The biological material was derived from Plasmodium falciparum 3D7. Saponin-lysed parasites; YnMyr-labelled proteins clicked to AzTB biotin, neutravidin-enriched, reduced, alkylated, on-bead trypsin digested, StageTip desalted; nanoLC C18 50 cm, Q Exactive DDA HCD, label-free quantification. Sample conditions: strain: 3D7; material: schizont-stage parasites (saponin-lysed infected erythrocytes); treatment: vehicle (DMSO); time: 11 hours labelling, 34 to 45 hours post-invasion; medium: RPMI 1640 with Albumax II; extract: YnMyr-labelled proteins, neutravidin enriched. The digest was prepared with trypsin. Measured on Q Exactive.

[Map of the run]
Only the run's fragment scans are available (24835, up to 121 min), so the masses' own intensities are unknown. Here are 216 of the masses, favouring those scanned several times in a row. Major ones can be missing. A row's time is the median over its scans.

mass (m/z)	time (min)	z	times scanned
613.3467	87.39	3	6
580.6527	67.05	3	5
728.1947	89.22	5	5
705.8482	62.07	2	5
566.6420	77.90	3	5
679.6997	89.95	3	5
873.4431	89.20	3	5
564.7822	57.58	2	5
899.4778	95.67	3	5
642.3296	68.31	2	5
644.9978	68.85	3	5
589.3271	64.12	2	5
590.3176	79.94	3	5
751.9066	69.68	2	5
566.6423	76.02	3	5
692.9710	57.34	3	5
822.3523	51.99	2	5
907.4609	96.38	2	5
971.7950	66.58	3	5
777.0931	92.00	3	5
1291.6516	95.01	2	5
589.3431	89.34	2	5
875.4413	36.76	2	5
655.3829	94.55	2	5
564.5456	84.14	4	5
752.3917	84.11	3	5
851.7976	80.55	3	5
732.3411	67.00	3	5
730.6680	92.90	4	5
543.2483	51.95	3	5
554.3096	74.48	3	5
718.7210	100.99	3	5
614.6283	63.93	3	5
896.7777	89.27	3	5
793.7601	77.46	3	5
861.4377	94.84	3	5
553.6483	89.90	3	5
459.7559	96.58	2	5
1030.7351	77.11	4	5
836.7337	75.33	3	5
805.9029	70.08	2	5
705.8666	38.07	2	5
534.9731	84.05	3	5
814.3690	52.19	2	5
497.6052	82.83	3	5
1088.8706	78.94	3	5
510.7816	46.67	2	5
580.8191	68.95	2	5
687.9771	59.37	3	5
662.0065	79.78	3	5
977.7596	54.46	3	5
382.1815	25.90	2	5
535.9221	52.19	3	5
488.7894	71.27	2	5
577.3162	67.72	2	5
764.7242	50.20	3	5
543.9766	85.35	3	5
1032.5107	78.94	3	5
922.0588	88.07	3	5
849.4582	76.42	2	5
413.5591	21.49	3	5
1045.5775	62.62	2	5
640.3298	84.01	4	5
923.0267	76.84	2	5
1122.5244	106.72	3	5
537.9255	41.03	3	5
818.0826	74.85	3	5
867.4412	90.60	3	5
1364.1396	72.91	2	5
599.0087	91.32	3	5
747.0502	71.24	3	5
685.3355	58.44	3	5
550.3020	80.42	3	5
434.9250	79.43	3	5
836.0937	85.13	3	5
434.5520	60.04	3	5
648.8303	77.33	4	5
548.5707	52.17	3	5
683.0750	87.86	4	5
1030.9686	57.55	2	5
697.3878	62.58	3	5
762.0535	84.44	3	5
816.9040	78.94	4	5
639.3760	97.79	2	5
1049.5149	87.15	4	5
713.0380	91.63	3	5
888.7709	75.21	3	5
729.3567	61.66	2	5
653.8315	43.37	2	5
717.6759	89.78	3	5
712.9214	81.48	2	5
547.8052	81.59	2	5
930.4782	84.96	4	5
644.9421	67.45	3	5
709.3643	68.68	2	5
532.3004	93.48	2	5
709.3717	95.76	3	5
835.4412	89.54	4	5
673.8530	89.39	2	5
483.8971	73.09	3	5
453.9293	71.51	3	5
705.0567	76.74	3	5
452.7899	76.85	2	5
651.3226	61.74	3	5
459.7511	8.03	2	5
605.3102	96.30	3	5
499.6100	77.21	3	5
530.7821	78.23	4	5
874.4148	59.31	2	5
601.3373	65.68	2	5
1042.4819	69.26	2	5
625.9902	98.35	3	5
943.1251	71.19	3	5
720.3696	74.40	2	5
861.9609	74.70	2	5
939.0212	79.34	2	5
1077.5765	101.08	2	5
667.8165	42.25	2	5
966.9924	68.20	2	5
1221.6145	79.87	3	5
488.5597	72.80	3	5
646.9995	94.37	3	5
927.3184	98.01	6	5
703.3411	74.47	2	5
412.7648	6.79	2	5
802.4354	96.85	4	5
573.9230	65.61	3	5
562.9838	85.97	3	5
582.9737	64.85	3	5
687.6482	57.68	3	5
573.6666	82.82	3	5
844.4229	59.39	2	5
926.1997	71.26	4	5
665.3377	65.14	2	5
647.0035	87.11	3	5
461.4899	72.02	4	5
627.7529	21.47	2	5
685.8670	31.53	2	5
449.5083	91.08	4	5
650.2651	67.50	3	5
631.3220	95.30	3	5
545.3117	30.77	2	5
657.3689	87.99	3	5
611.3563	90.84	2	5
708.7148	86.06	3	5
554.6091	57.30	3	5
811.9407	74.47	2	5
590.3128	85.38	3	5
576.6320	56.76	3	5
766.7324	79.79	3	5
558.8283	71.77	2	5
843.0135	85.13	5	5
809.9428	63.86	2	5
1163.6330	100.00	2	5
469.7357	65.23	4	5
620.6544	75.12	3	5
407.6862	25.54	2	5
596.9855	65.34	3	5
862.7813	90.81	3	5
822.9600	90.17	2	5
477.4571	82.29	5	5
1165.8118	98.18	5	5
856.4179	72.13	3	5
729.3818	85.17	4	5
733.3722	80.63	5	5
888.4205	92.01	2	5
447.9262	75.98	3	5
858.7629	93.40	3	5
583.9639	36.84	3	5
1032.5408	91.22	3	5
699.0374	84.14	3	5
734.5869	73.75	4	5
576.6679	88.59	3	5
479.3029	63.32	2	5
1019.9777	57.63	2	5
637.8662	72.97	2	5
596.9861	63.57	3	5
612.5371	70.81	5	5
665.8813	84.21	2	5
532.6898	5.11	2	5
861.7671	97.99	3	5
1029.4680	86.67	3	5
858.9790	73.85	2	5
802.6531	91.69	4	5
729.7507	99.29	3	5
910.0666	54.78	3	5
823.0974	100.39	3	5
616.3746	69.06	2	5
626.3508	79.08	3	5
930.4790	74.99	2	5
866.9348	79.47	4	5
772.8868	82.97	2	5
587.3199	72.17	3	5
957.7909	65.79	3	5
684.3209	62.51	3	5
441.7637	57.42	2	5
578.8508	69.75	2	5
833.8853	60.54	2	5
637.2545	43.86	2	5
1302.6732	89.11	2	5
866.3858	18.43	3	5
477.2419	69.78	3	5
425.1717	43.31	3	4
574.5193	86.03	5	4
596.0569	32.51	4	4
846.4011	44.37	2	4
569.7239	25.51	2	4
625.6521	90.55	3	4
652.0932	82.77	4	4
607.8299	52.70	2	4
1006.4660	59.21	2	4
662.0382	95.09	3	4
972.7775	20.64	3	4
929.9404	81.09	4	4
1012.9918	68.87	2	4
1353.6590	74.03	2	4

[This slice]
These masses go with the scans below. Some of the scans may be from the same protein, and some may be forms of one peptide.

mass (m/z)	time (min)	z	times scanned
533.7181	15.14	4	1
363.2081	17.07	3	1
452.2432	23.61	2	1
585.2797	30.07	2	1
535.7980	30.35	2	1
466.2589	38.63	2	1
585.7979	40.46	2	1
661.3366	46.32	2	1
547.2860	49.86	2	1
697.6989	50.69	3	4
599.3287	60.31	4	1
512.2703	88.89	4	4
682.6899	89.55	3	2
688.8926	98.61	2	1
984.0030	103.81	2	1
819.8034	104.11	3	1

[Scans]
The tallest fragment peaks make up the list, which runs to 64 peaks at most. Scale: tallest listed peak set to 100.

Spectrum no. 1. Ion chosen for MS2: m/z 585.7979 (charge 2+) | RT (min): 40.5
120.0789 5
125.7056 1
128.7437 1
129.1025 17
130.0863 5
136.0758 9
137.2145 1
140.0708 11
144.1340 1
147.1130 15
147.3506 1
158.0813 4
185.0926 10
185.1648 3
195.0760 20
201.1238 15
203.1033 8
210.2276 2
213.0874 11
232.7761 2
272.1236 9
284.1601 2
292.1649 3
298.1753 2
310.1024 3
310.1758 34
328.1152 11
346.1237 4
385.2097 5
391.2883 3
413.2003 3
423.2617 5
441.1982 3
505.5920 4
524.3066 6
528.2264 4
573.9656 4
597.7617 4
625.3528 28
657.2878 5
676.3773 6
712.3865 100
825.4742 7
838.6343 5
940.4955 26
Peak labels:
y1 +K 147.1130
y2 +Y 310.1758
y3 +I 423.2617
y4 +T 524.3066
y5 +T 625.3528
y6 +S 712.3865
y7 +L 825.4742
y8 +D 940.4955
b3 +ETD 346.1237
y1-H2O 129.1025
y1-NH3 130.0863
y2-H2O 292.1649
b2-H2O 213.0874
b3-H2O 328.1152
b4-H2O 441.1982
b5-H2O 528.2264
a2 203.1033
internal LS 201.1238
imm. Y 136.0758
Peptide call: ETDLSTTIYK
P(correct): 0.99
Source protein: Rhoptry surface protein CERLI1 (CERLI1, O96188)

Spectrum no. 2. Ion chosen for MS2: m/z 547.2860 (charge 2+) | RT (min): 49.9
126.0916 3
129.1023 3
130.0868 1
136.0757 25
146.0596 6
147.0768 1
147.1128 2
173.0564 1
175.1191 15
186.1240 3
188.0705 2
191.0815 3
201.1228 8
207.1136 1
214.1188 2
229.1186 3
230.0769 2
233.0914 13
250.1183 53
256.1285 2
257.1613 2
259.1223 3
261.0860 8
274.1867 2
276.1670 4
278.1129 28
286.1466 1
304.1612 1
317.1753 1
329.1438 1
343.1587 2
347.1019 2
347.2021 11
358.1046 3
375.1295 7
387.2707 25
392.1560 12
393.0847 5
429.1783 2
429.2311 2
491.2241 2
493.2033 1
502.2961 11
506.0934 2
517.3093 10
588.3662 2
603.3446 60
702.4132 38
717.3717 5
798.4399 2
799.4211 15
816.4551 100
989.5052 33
Peak labels:
y1 +R 175.1191
y2 +V 274.1867
y3 +L 387.2707
y4 +D 502.2961
y5 +T 603.3446
y6 +V 702.4132
y7 +N 816.4551
b2 +NY 278.1129
b3 +N 392.1560
b4 +V 491.2241
y2-NH3 257.1613
y7-H2O 798.4399
b2-NH3 261.0860
b3-NH3 375.1295
a2 250.1183
internal NV-CO 186.1240
internal VT 201.1228
internal NV 214.1188
internal DL 229.1186
internal VTDL 429.2311
imm. Y 136.0757
Peptide call: NYNVTDLVR
P(correct): 0.99
Source protein: Protein tyrosine phosphatase (PF3D7_1113100, Q8IIN1)

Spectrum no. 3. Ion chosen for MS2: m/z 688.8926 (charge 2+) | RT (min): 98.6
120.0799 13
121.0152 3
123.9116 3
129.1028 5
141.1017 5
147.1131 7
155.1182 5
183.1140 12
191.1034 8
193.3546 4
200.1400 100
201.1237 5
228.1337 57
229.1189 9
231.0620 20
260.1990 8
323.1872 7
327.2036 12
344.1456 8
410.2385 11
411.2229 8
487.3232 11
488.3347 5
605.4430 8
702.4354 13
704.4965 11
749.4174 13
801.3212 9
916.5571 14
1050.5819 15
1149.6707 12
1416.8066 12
Peak labels:
y1 +K 147.1131
y2 +L 260.1990
y4 +NI 487.3232
y6 +FD 749.4174
y9 +STL 1050.5819
y10 +V 1149.6707
b2 +NI 228.1337
b3 +V 327.2036
y1-H2O 129.1028
a2 200.1400
imm. F 120.0799
Peptide call: NIVSTLFDNILK
P(correct): 0.99
Source protein: AP complex subunit beta (PF3D7_0730200, Q8IBF8)

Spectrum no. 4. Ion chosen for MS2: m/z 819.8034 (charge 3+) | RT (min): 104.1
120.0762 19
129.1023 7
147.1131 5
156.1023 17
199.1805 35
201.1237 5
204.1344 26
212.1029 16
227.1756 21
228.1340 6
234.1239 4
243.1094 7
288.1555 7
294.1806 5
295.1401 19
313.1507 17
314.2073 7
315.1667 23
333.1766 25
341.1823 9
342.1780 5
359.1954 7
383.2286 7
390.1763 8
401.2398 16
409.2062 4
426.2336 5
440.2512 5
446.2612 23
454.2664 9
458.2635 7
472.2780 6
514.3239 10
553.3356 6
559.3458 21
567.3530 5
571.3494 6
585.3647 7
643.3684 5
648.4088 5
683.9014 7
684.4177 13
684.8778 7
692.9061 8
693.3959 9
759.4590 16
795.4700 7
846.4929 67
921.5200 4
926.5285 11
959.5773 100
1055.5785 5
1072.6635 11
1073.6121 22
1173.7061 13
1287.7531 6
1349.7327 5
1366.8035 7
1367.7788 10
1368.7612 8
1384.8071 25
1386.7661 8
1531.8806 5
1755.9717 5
Peak labels: nothing assigned
Peptide call: unknown

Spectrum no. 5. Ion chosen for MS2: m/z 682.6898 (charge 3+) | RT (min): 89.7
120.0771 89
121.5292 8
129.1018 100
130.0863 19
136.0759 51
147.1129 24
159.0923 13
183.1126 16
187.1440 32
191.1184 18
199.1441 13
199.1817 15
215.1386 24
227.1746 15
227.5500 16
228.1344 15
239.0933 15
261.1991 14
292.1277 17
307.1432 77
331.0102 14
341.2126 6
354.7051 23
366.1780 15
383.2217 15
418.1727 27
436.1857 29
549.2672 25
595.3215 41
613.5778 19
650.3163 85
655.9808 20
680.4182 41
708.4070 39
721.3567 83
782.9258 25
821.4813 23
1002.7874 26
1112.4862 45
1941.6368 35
Peak labels:
y1 +K 147.1129
y2 +C(+57.02) 307.1432
y3 +E 436.1857
y4 +L 549.2672
y5 +T 650.3163
y6 +A 721.3567
y9 +DEF 1112.4862
b5 595.3215
b6 +I 708.4070
b6^2 354.7051
b7 +I 821.4813
y1-H2O 129.1018
y1-NH3 130.0863
y3-H2O 418.1727
internal TL-CO 187.1440
internal II-CO 199.1817
internal TL 215.1386
internal II 227.1746
internal DLH 366.1780
Peptide call: TKDLHIILDEFATLEC(+57.02)K
P(correct): 0.99
Source protein: Alkaline phosphatase, putative (PF3D7_0912400, Q8I328)

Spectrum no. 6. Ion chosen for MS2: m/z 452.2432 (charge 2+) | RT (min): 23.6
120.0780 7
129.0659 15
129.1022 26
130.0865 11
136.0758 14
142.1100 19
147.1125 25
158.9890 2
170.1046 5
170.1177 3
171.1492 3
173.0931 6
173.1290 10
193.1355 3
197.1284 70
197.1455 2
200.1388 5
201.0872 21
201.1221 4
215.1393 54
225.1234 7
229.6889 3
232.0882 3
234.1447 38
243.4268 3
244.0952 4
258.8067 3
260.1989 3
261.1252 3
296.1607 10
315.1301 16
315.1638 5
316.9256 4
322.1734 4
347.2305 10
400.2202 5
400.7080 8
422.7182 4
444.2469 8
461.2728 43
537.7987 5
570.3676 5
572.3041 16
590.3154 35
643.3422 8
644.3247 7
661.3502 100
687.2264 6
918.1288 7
Peak labels:
y1 +K 147.1125
y2 +S 234.1447
y3 +L 347.2305
y4 +N 461.2728
y5 +E 590.3154
y6 +A 661.3502
y1-H2O 129.1022
y1-NH3 130.0865
y4-NH3 444.2469
y5-H2O 572.3041
y6-H2O 643.3422
y6-NH3 644.3247
y6-H2O^2 322.1734
b2-H2O 225.1234
b3-H2O 296.1607
a2 215.1393
internal AE-CO 173.0931
internal LS-CO 173.1290
internal AE 201.0872
internal LS 201.1221
internal EN 244.0952
internal AEN 315.1301
internal NLS 315.1638
Peptide call: EIAENLSK
P(correct): 0.99
Source protein: Prohibitin (PF3D7_0829200, Q8IBC3)

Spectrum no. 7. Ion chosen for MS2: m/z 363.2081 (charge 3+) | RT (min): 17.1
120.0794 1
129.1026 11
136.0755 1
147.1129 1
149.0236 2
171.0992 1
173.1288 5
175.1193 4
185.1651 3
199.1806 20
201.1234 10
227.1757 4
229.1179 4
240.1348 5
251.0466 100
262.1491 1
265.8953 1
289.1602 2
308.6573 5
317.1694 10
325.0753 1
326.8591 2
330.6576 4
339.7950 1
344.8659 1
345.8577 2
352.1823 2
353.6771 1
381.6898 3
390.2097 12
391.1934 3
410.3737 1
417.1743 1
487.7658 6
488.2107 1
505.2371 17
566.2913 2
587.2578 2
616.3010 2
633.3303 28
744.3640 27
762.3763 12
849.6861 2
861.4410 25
Peak labels:
y1 +R 175.1193
y2 +N 289.1602
y3 +T 390.2097
y4 +D 505.2371
y5 +K 633.3303
y5^2 317.1694
y6 +E 762.3763
y6^2 381.6898
y7 +V 861.4410
y8^2 +I 487.7658
b2 +LI 227.1757
y4-NH3 488.2107
y5-NH3 616.3010
y5-NH3^2 308.6573
y6-H2O 744.3640
a2 199.1806
internal VE-CO 201.1234
internal VE 229.1179
Peptide call: LIVEKDTNR
P(correct): 0.99
Source protein: Dihydrolipoyl dehydrogenase (PF3D7_1232200, Q8I5A0)

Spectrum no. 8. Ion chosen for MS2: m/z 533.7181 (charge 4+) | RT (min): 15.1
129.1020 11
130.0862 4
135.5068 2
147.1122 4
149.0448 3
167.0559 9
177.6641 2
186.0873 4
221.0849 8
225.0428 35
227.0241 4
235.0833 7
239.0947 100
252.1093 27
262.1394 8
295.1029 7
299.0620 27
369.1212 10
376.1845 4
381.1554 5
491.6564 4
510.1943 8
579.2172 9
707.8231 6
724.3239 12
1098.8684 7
Peak labels:
y1 +K 147.1122
y2 +D 262.1394
y3 +N 376.1845
y6 +NSF 724.3239
b2 +NH 252.1093
b3 +E 381.1554
b4 +E 510.1943
b10^2 579.2172
y1-H2O 129.1020
y1-NH3 130.0862
b2-NH3 235.0833
Peptide call: NHEESNANM(+15.99)NNHNSFNDK
P(correct): 0.90
Source protein: Parasite-infected erythrocyte surface protein (PF3D7_0501200, Q8I488)

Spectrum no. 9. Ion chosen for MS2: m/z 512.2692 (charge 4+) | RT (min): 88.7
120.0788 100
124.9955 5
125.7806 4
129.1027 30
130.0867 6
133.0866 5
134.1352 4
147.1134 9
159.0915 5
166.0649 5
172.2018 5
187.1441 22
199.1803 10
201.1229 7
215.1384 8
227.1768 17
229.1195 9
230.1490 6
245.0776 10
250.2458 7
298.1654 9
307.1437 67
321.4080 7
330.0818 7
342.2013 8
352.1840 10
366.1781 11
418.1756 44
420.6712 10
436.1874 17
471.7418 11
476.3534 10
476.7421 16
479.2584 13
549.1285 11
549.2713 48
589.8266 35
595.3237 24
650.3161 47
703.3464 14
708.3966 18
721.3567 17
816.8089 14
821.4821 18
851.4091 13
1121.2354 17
Same neutral mass as scan 5, in a different charge state. The peaks in common include scan 5's b6, b7, y1, y2, y3, y4, y5 and y6.
Peak labels:
y1 +K 147.1134
y2 +C(+57.02) 307.1437
y3 +E 436.1874
y4 +L 549.2713
y5 +T 650.3161
y6 +A 721.3567
b2 +TK 230.1490
b5 +DLH 595.3237
b5^2 298.1654
b6 +I 708.3966
b7 +I 821.4821
b10^2 +LDE 589.8266
y1-H2O 129.1027
y1-NH3 130.0867
y3-H2O 418.1756
y6-H2O 703.3464
y7-NH3 851.4091
internal TL-CO 187.1441
internal II-CO 199.1803
internal DL-CO 201.1229
internal TL 215.1384
internal II 227.1768
internal DL 229.1195
internal DE 245.0776
internal ILD 342.2013
internal DLH 366.1781
imm. F 120.0788
Peptide call: TKDLHIILDEFATLEC(+57.02)K
P(correct): 0.99
Source protein: Alkaline phosphatase, putative (PF3D7_0912400, Q8I328)

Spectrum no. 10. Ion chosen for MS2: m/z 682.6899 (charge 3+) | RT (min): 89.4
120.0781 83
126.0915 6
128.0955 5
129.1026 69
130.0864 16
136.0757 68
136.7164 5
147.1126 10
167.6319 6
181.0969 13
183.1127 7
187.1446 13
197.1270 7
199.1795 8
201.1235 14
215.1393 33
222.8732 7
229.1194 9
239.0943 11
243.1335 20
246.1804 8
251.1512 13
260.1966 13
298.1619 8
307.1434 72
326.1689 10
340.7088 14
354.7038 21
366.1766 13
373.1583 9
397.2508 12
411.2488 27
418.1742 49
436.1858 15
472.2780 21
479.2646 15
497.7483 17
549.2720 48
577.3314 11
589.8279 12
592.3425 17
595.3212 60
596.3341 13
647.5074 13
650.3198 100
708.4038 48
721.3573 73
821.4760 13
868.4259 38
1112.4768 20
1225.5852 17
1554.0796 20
Same neutral mass as scan 9, at another charge. Recurring here: scan 9's b7, b10^2, y1, y2, y3, y4, y5 and y6.
Peak labels:
y1 +K 147.1126
y2 +C(+57.02) 307.1434
y3 +E 436.1858
y4 +L 549.2720
y5 +T 650.3198
y6 +A 721.3573
y7 +F 868.4259
y10 +LDE 1225.5852
b5 595.3212
b5^2 298.1619
b6 +I 708.4038
b6^2 354.7038
b7 +I 821.4760
b7^2 411.2488
b10^2 +LDE 589.8279
y1-H2O 129.1026
y1-NH3 130.0864
y3-H2O 418.1742
internal TL-CO 187.1446
internal TL-H2O 197.1270
internal DL-CO 201.1235
internal TL 215.1393
internal DL 229.1194
internal LE 243.1335
internal LH 251.1512
internal DLH 366.1766
internal DLHI 479.2646
imm. F 120.0781
Peptide call: TKDLHIILDEFATLEC(+57.02)K
P(correct): 0.99
Source protein: Alkaline phosphatase, putative (PF3D7_0912400, Q8I328)

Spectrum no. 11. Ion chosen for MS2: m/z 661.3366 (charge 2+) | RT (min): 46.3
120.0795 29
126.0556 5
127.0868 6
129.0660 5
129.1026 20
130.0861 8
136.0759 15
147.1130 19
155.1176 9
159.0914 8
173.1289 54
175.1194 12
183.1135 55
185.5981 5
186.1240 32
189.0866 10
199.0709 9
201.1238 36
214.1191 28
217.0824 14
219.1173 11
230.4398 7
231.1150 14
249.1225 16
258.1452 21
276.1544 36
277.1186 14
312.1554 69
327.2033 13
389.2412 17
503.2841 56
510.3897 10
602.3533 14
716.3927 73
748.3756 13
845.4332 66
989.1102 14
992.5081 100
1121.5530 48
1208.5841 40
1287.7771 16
Peak labels:
y1 +K 147.1130
y2 +E 276.1544
y3 +I 389.2412
y4 +N 503.2841
y5 +V 602.3533
y6 +N 716.3927
y7 +E 845.4332
y8 +F 992.5081
y9 +E 1121.5530
y10 +S 1208.5841
b2 +LS 201.1238
y1-H2O 129.1026
y1-NH3 130.0861
y2-H2O 258.1452
b2-H2O 183.1135
b3-H2O 312.1554
a2 173.1289
internal NV-CO 186.1240
internal SE-CO 189.0866
internal SE-H2O 199.0709
internal NV 214.1191
internal SE 217.0824
internal EF-CO 249.1225
internal EF 277.1186
internal VNI 327.2033
imm. F 120.0795
Peptide call: LSEFENVNIEK
P(correct): 0.99
Source protein: UVB-resistance protein UVR8 homologue (PF3D7_1137400, Q8IHZ1)

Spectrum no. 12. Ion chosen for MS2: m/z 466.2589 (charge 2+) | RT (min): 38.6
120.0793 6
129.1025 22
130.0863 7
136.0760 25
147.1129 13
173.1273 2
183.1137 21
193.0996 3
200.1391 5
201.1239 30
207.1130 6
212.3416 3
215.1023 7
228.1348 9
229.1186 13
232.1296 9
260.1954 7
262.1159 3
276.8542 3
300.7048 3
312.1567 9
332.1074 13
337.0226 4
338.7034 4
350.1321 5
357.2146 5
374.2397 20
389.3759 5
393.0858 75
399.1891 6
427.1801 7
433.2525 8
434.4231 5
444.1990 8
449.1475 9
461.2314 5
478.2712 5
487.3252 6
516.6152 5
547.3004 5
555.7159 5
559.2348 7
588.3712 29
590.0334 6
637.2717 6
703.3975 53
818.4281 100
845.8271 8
Peak labels:
y1 +K 147.1129
y2 +I 260.1954
y3 +N 374.2397
y4 +L 487.3252
y5 +T 588.3712
y6 +D 703.3975
y7 +D 818.4281
b2 +ID 229.1186
y1-H2O 129.1025
y1-NH3 130.0863
y3-NH3 357.2146
b4-H2O 427.1801
a2 201.1239
internal LN-CO 200.1391
internal LN 228.1348
internal DDT 332.1074
Peptide call: IDDTLNIK
P(correct): 0.95
Source protein: Glycylpeptide N-tetradecanoyltransferase (NMT, Q8ILW6)

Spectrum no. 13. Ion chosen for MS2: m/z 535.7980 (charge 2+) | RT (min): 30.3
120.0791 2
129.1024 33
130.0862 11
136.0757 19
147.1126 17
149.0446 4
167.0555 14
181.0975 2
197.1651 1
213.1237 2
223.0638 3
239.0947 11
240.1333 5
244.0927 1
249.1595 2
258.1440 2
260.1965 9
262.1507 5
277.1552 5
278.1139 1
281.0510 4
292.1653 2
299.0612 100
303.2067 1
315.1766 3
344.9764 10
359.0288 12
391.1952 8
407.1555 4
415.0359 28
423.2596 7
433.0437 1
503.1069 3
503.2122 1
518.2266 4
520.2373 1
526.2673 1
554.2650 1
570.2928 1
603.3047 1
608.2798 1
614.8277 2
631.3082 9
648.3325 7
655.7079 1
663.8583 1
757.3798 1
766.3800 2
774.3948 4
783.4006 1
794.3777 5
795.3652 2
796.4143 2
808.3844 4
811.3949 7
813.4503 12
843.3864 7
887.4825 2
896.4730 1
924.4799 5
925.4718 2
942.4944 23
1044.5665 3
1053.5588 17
Peak labels:
y1 +K 147.1126
y2 +L 260.1965
y3 +Y 423.2596
y6 +NYL 813.4503
y7 +E 942.4944
b2 +KE 258.1440
b5 +NYL 648.3325
b6 +Y 811.3949
b7 +L 924.4799
y1-H2O 129.1024
y1-NH3 130.0862
y7-NH3 925.4718
b2-H2O 240.1333
b4-NH3 518.2266
b5-NH3 631.3082
b6-NH3 794.3777
a6 783.4006
internal NYL 391.1952
internal ENY 407.1555
internal ENYL 520.2373
imm. Y 136.0757
Peptide call: KENYLYLK
P(correct): 0.85
Source protein: Rhoptry surface protein CERLI1 (CERLI1, O96188)

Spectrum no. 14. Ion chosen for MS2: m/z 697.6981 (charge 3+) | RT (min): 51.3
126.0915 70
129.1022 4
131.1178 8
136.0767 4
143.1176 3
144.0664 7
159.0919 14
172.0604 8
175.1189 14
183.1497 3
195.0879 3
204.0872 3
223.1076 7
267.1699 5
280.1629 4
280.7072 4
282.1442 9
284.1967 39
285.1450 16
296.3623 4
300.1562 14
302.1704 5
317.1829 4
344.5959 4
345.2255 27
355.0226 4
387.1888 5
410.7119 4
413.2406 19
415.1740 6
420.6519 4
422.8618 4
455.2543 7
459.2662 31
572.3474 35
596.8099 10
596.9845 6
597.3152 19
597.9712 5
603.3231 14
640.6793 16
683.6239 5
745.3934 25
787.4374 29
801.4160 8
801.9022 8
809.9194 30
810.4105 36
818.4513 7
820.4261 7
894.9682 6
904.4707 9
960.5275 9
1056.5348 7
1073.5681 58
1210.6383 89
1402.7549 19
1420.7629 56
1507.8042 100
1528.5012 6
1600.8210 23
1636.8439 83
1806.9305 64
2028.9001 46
Peak labels: nothing assigned
Peptide call: no peptide assigned

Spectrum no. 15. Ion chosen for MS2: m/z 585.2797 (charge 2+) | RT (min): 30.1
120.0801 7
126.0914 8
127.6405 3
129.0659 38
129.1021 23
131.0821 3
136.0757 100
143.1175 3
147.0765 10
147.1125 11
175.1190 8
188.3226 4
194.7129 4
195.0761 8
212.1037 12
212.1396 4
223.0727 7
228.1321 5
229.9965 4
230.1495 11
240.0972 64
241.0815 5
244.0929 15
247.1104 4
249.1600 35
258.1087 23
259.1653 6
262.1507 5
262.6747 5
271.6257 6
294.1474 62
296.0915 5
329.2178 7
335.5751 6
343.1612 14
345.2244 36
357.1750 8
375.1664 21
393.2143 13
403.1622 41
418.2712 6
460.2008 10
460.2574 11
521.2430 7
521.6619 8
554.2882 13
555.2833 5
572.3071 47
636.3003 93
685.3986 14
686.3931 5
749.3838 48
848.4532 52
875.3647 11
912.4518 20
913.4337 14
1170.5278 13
Peak labels:
y1 +K 147.1125
y2 +M(+15.99) 294.1474
y3 +V 393.2143
y5 +NE 636.3003
y6 +I 749.3838
y7 +Y 912.4518
b2 +EQ 258.1087
y1-H2O 129.1021
y2-CH4SO 230.1495
y3-CH4SO 329.2178
y7-CH4SO 848.4532
b2-H2O 240.0972
b2-NH3 241.0815
b3-H2O 403.1622
internal IN 228.1321
internal NE 244.0929
internal VM(+15.99) 247.1104
internal NEV 343.1612
internal INE 357.1750
imm. Y 136.0757
Peptide call: EQYINEVM(+15.99)K
P(correct): 0.99
Source protein: Parasite-infected erythrocyte surface protein (PF3D7_0501200, Q8I488)

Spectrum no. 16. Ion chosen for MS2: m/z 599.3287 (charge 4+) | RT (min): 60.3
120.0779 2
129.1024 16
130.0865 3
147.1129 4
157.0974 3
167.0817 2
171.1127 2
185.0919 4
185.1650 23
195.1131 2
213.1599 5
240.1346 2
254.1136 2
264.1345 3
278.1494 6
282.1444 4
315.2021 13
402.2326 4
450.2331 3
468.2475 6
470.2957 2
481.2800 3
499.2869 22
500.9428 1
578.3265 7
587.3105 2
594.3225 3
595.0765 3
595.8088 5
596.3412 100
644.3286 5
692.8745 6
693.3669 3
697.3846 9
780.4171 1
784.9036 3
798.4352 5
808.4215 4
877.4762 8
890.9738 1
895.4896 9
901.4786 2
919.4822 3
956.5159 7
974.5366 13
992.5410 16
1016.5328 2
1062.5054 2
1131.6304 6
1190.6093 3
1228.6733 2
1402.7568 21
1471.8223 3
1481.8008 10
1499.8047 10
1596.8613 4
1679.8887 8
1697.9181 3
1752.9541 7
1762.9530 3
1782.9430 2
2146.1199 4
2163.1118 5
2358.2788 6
Peak labels: nothing assigned
Peptide call: unassigned

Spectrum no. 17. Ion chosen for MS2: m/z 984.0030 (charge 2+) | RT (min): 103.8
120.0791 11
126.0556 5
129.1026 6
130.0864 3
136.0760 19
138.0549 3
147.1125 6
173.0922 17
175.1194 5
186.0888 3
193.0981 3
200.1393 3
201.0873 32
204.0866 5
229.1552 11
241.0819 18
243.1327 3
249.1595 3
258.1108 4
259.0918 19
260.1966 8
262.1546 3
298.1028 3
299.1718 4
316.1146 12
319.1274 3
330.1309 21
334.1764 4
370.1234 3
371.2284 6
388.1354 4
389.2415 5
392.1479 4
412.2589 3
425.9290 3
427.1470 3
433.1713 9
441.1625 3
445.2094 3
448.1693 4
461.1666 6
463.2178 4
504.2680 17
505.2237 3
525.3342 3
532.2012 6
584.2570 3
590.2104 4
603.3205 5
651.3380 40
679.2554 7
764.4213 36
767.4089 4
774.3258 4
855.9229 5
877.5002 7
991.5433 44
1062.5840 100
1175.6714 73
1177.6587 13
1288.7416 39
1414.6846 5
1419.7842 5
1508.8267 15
Peak labels:
y1 +K 147.1125
y2 +L 260.1966
y3 +E 389.2415
y4 +D 504.2680
y5 +F 651.3380
y6 +L 764.4213
y7 +I 877.5002
y8 +N 991.5433
y9 +A 1062.5840
y10 +L 1175.6714
y11 +L 1288.7416
y13 +GY 1508.8267
b2 +AE 201.0873
b3 +E 330.1309
b6 +EGY 679.2554
y1-H2O 129.1026
y1-NH3 130.0864
y3-H2O 371.2284
b4-H2O 441.1625
b7-H2O 774.3258
a2 173.0922
internal AN 186.0888
internal EE-H2O 241.0819
internal EL 243.1327
internal EE 259.0918
internal EEG-H2O 298.1028
internal LAN 299.1718
internal EEG 316.1146
internal GYL 334.1764
internal EEE-H2O 370.1234
internal EEE 388.1354
internal FDE 392.1479
internal LLAN 412.2589
internal EGYL 463.2178
imm. F 120.0791
imm. Y 136.0760
Peptide call: AEEEGYLLANILFDELK
P(correct): 0.99
Source protein: Dihydrolipoyl dehydrogenase (PF3D7_1232200, Q8I5A0)

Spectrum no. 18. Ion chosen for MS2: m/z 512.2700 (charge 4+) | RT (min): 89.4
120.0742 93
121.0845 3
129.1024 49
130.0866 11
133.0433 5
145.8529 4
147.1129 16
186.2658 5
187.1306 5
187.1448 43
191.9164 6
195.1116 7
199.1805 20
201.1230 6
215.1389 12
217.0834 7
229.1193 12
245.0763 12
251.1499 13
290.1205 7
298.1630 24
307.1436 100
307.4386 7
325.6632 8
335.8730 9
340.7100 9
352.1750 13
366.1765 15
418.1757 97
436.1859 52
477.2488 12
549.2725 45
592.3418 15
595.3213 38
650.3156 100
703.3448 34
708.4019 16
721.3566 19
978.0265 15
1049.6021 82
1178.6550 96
Same neutral mass as scan 10, at another charge and at about the same time. Recurring here: scan 10's b5^2, b6, y1, y2, y3, y4, y5 and y6.
Peak labels:
y1 +K 147.1129
y2 +C(+57.02) 307.1436
y3 +E 436.1859
y4 +L 549.2725
y5 +T 650.3156
y5^2 325.6632
y6 +A 721.3566
b5 595.3213
b5^2 298.1630
b6 +I 708.4019
b9 +ILD 1049.6021
b10 +E 1178.6550
y1-H2O 129.1024
y1-NH3 130.0866
y2-NH3 290.1205
y3-H2O 418.1757
y6-H2O 703.3448
y6-H2O^2 352.1750
internal TL-CO 187.1448
internal DL-CO 201.1230
internal TL 215.1389
internal DE-CO 217.0834
internal DL 229.1193
internal DE 245.0763
internal LH 251.1499
internal DLH 366.1765
imm. C(cam) 133.0433
Peptide call: TKDLHIILDEFATLEC(+57.02)K
P(correct): 0.99
Source protein: Alkaline phosphatase, putative (PF3D7_0912400, Q8I328)

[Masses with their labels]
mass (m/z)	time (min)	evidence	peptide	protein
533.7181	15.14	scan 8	NHEESNANM(+15.99)NNHNSFNDK	Parasite-infected erythrocyte surface protein (Q8I488)
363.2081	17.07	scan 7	LIVEKDTNR	Dihydrolipoyl dehydrogenase (Q8I5A0)
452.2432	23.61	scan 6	EIAENLSK	Prohibitin (Q8IBC3)
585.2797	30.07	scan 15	EQYINEVM(+15.99)K	Parasite-infected erythrocyte surface protein (Q8I488)
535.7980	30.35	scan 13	KENYLYLK	CERLI1
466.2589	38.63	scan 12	IDDTLNIK	NMT
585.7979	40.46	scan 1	ETDLSTTIYK	CERLI1
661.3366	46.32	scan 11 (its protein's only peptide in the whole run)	LSEFENVNIEK	UVB-resistance protein UVR8 homologue (Q8IHZ1) (rests on one peptide)
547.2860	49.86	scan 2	NYNVTDLVR	Protein tyrosine phosphatase (Q8IIN1)
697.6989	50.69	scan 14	unlabelled	-
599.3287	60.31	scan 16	unlabelled	-
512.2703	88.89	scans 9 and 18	TKDLHIILDEFATLEC(+57.02)K	Alkaline phosphatase, putative (Q8I328)
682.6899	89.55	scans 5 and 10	TKDLHIILDEFATLEC(+57.02)K	Alkaline phosphatase, putative (Q8I328)
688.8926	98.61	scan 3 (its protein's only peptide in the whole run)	NIVSTLFDNILK	AP complex subunit beta (Q8IBF8) (rests on one peptide)
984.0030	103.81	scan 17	AEEEGYLLANILFDELK	Dihydrolipoyl dehydrogenase (Q8I5A0)
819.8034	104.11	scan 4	unlabelled	-

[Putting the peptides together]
- Scans 1 and 13: 2 peptides of Rhoptry surface protein CERLI1 (CERLI1, O96188). These scans cover residues 223-232 and 329-336 of its 446 residues.
- Scans 7 and 17: 2 peptides of Dihydrolipoyl dehydrogenase (PF3D7_1232200, Q8I5A0). These scans cover residues 363-379 and 445-453 of its 512 residues.
- Scans 8 and 15: 2 peptides of Parasite-infected erythrocyte surface protein (PF3D7_0501200, Q8I488). These scans cover residues 92-109 and 345-353 of its 408 residues.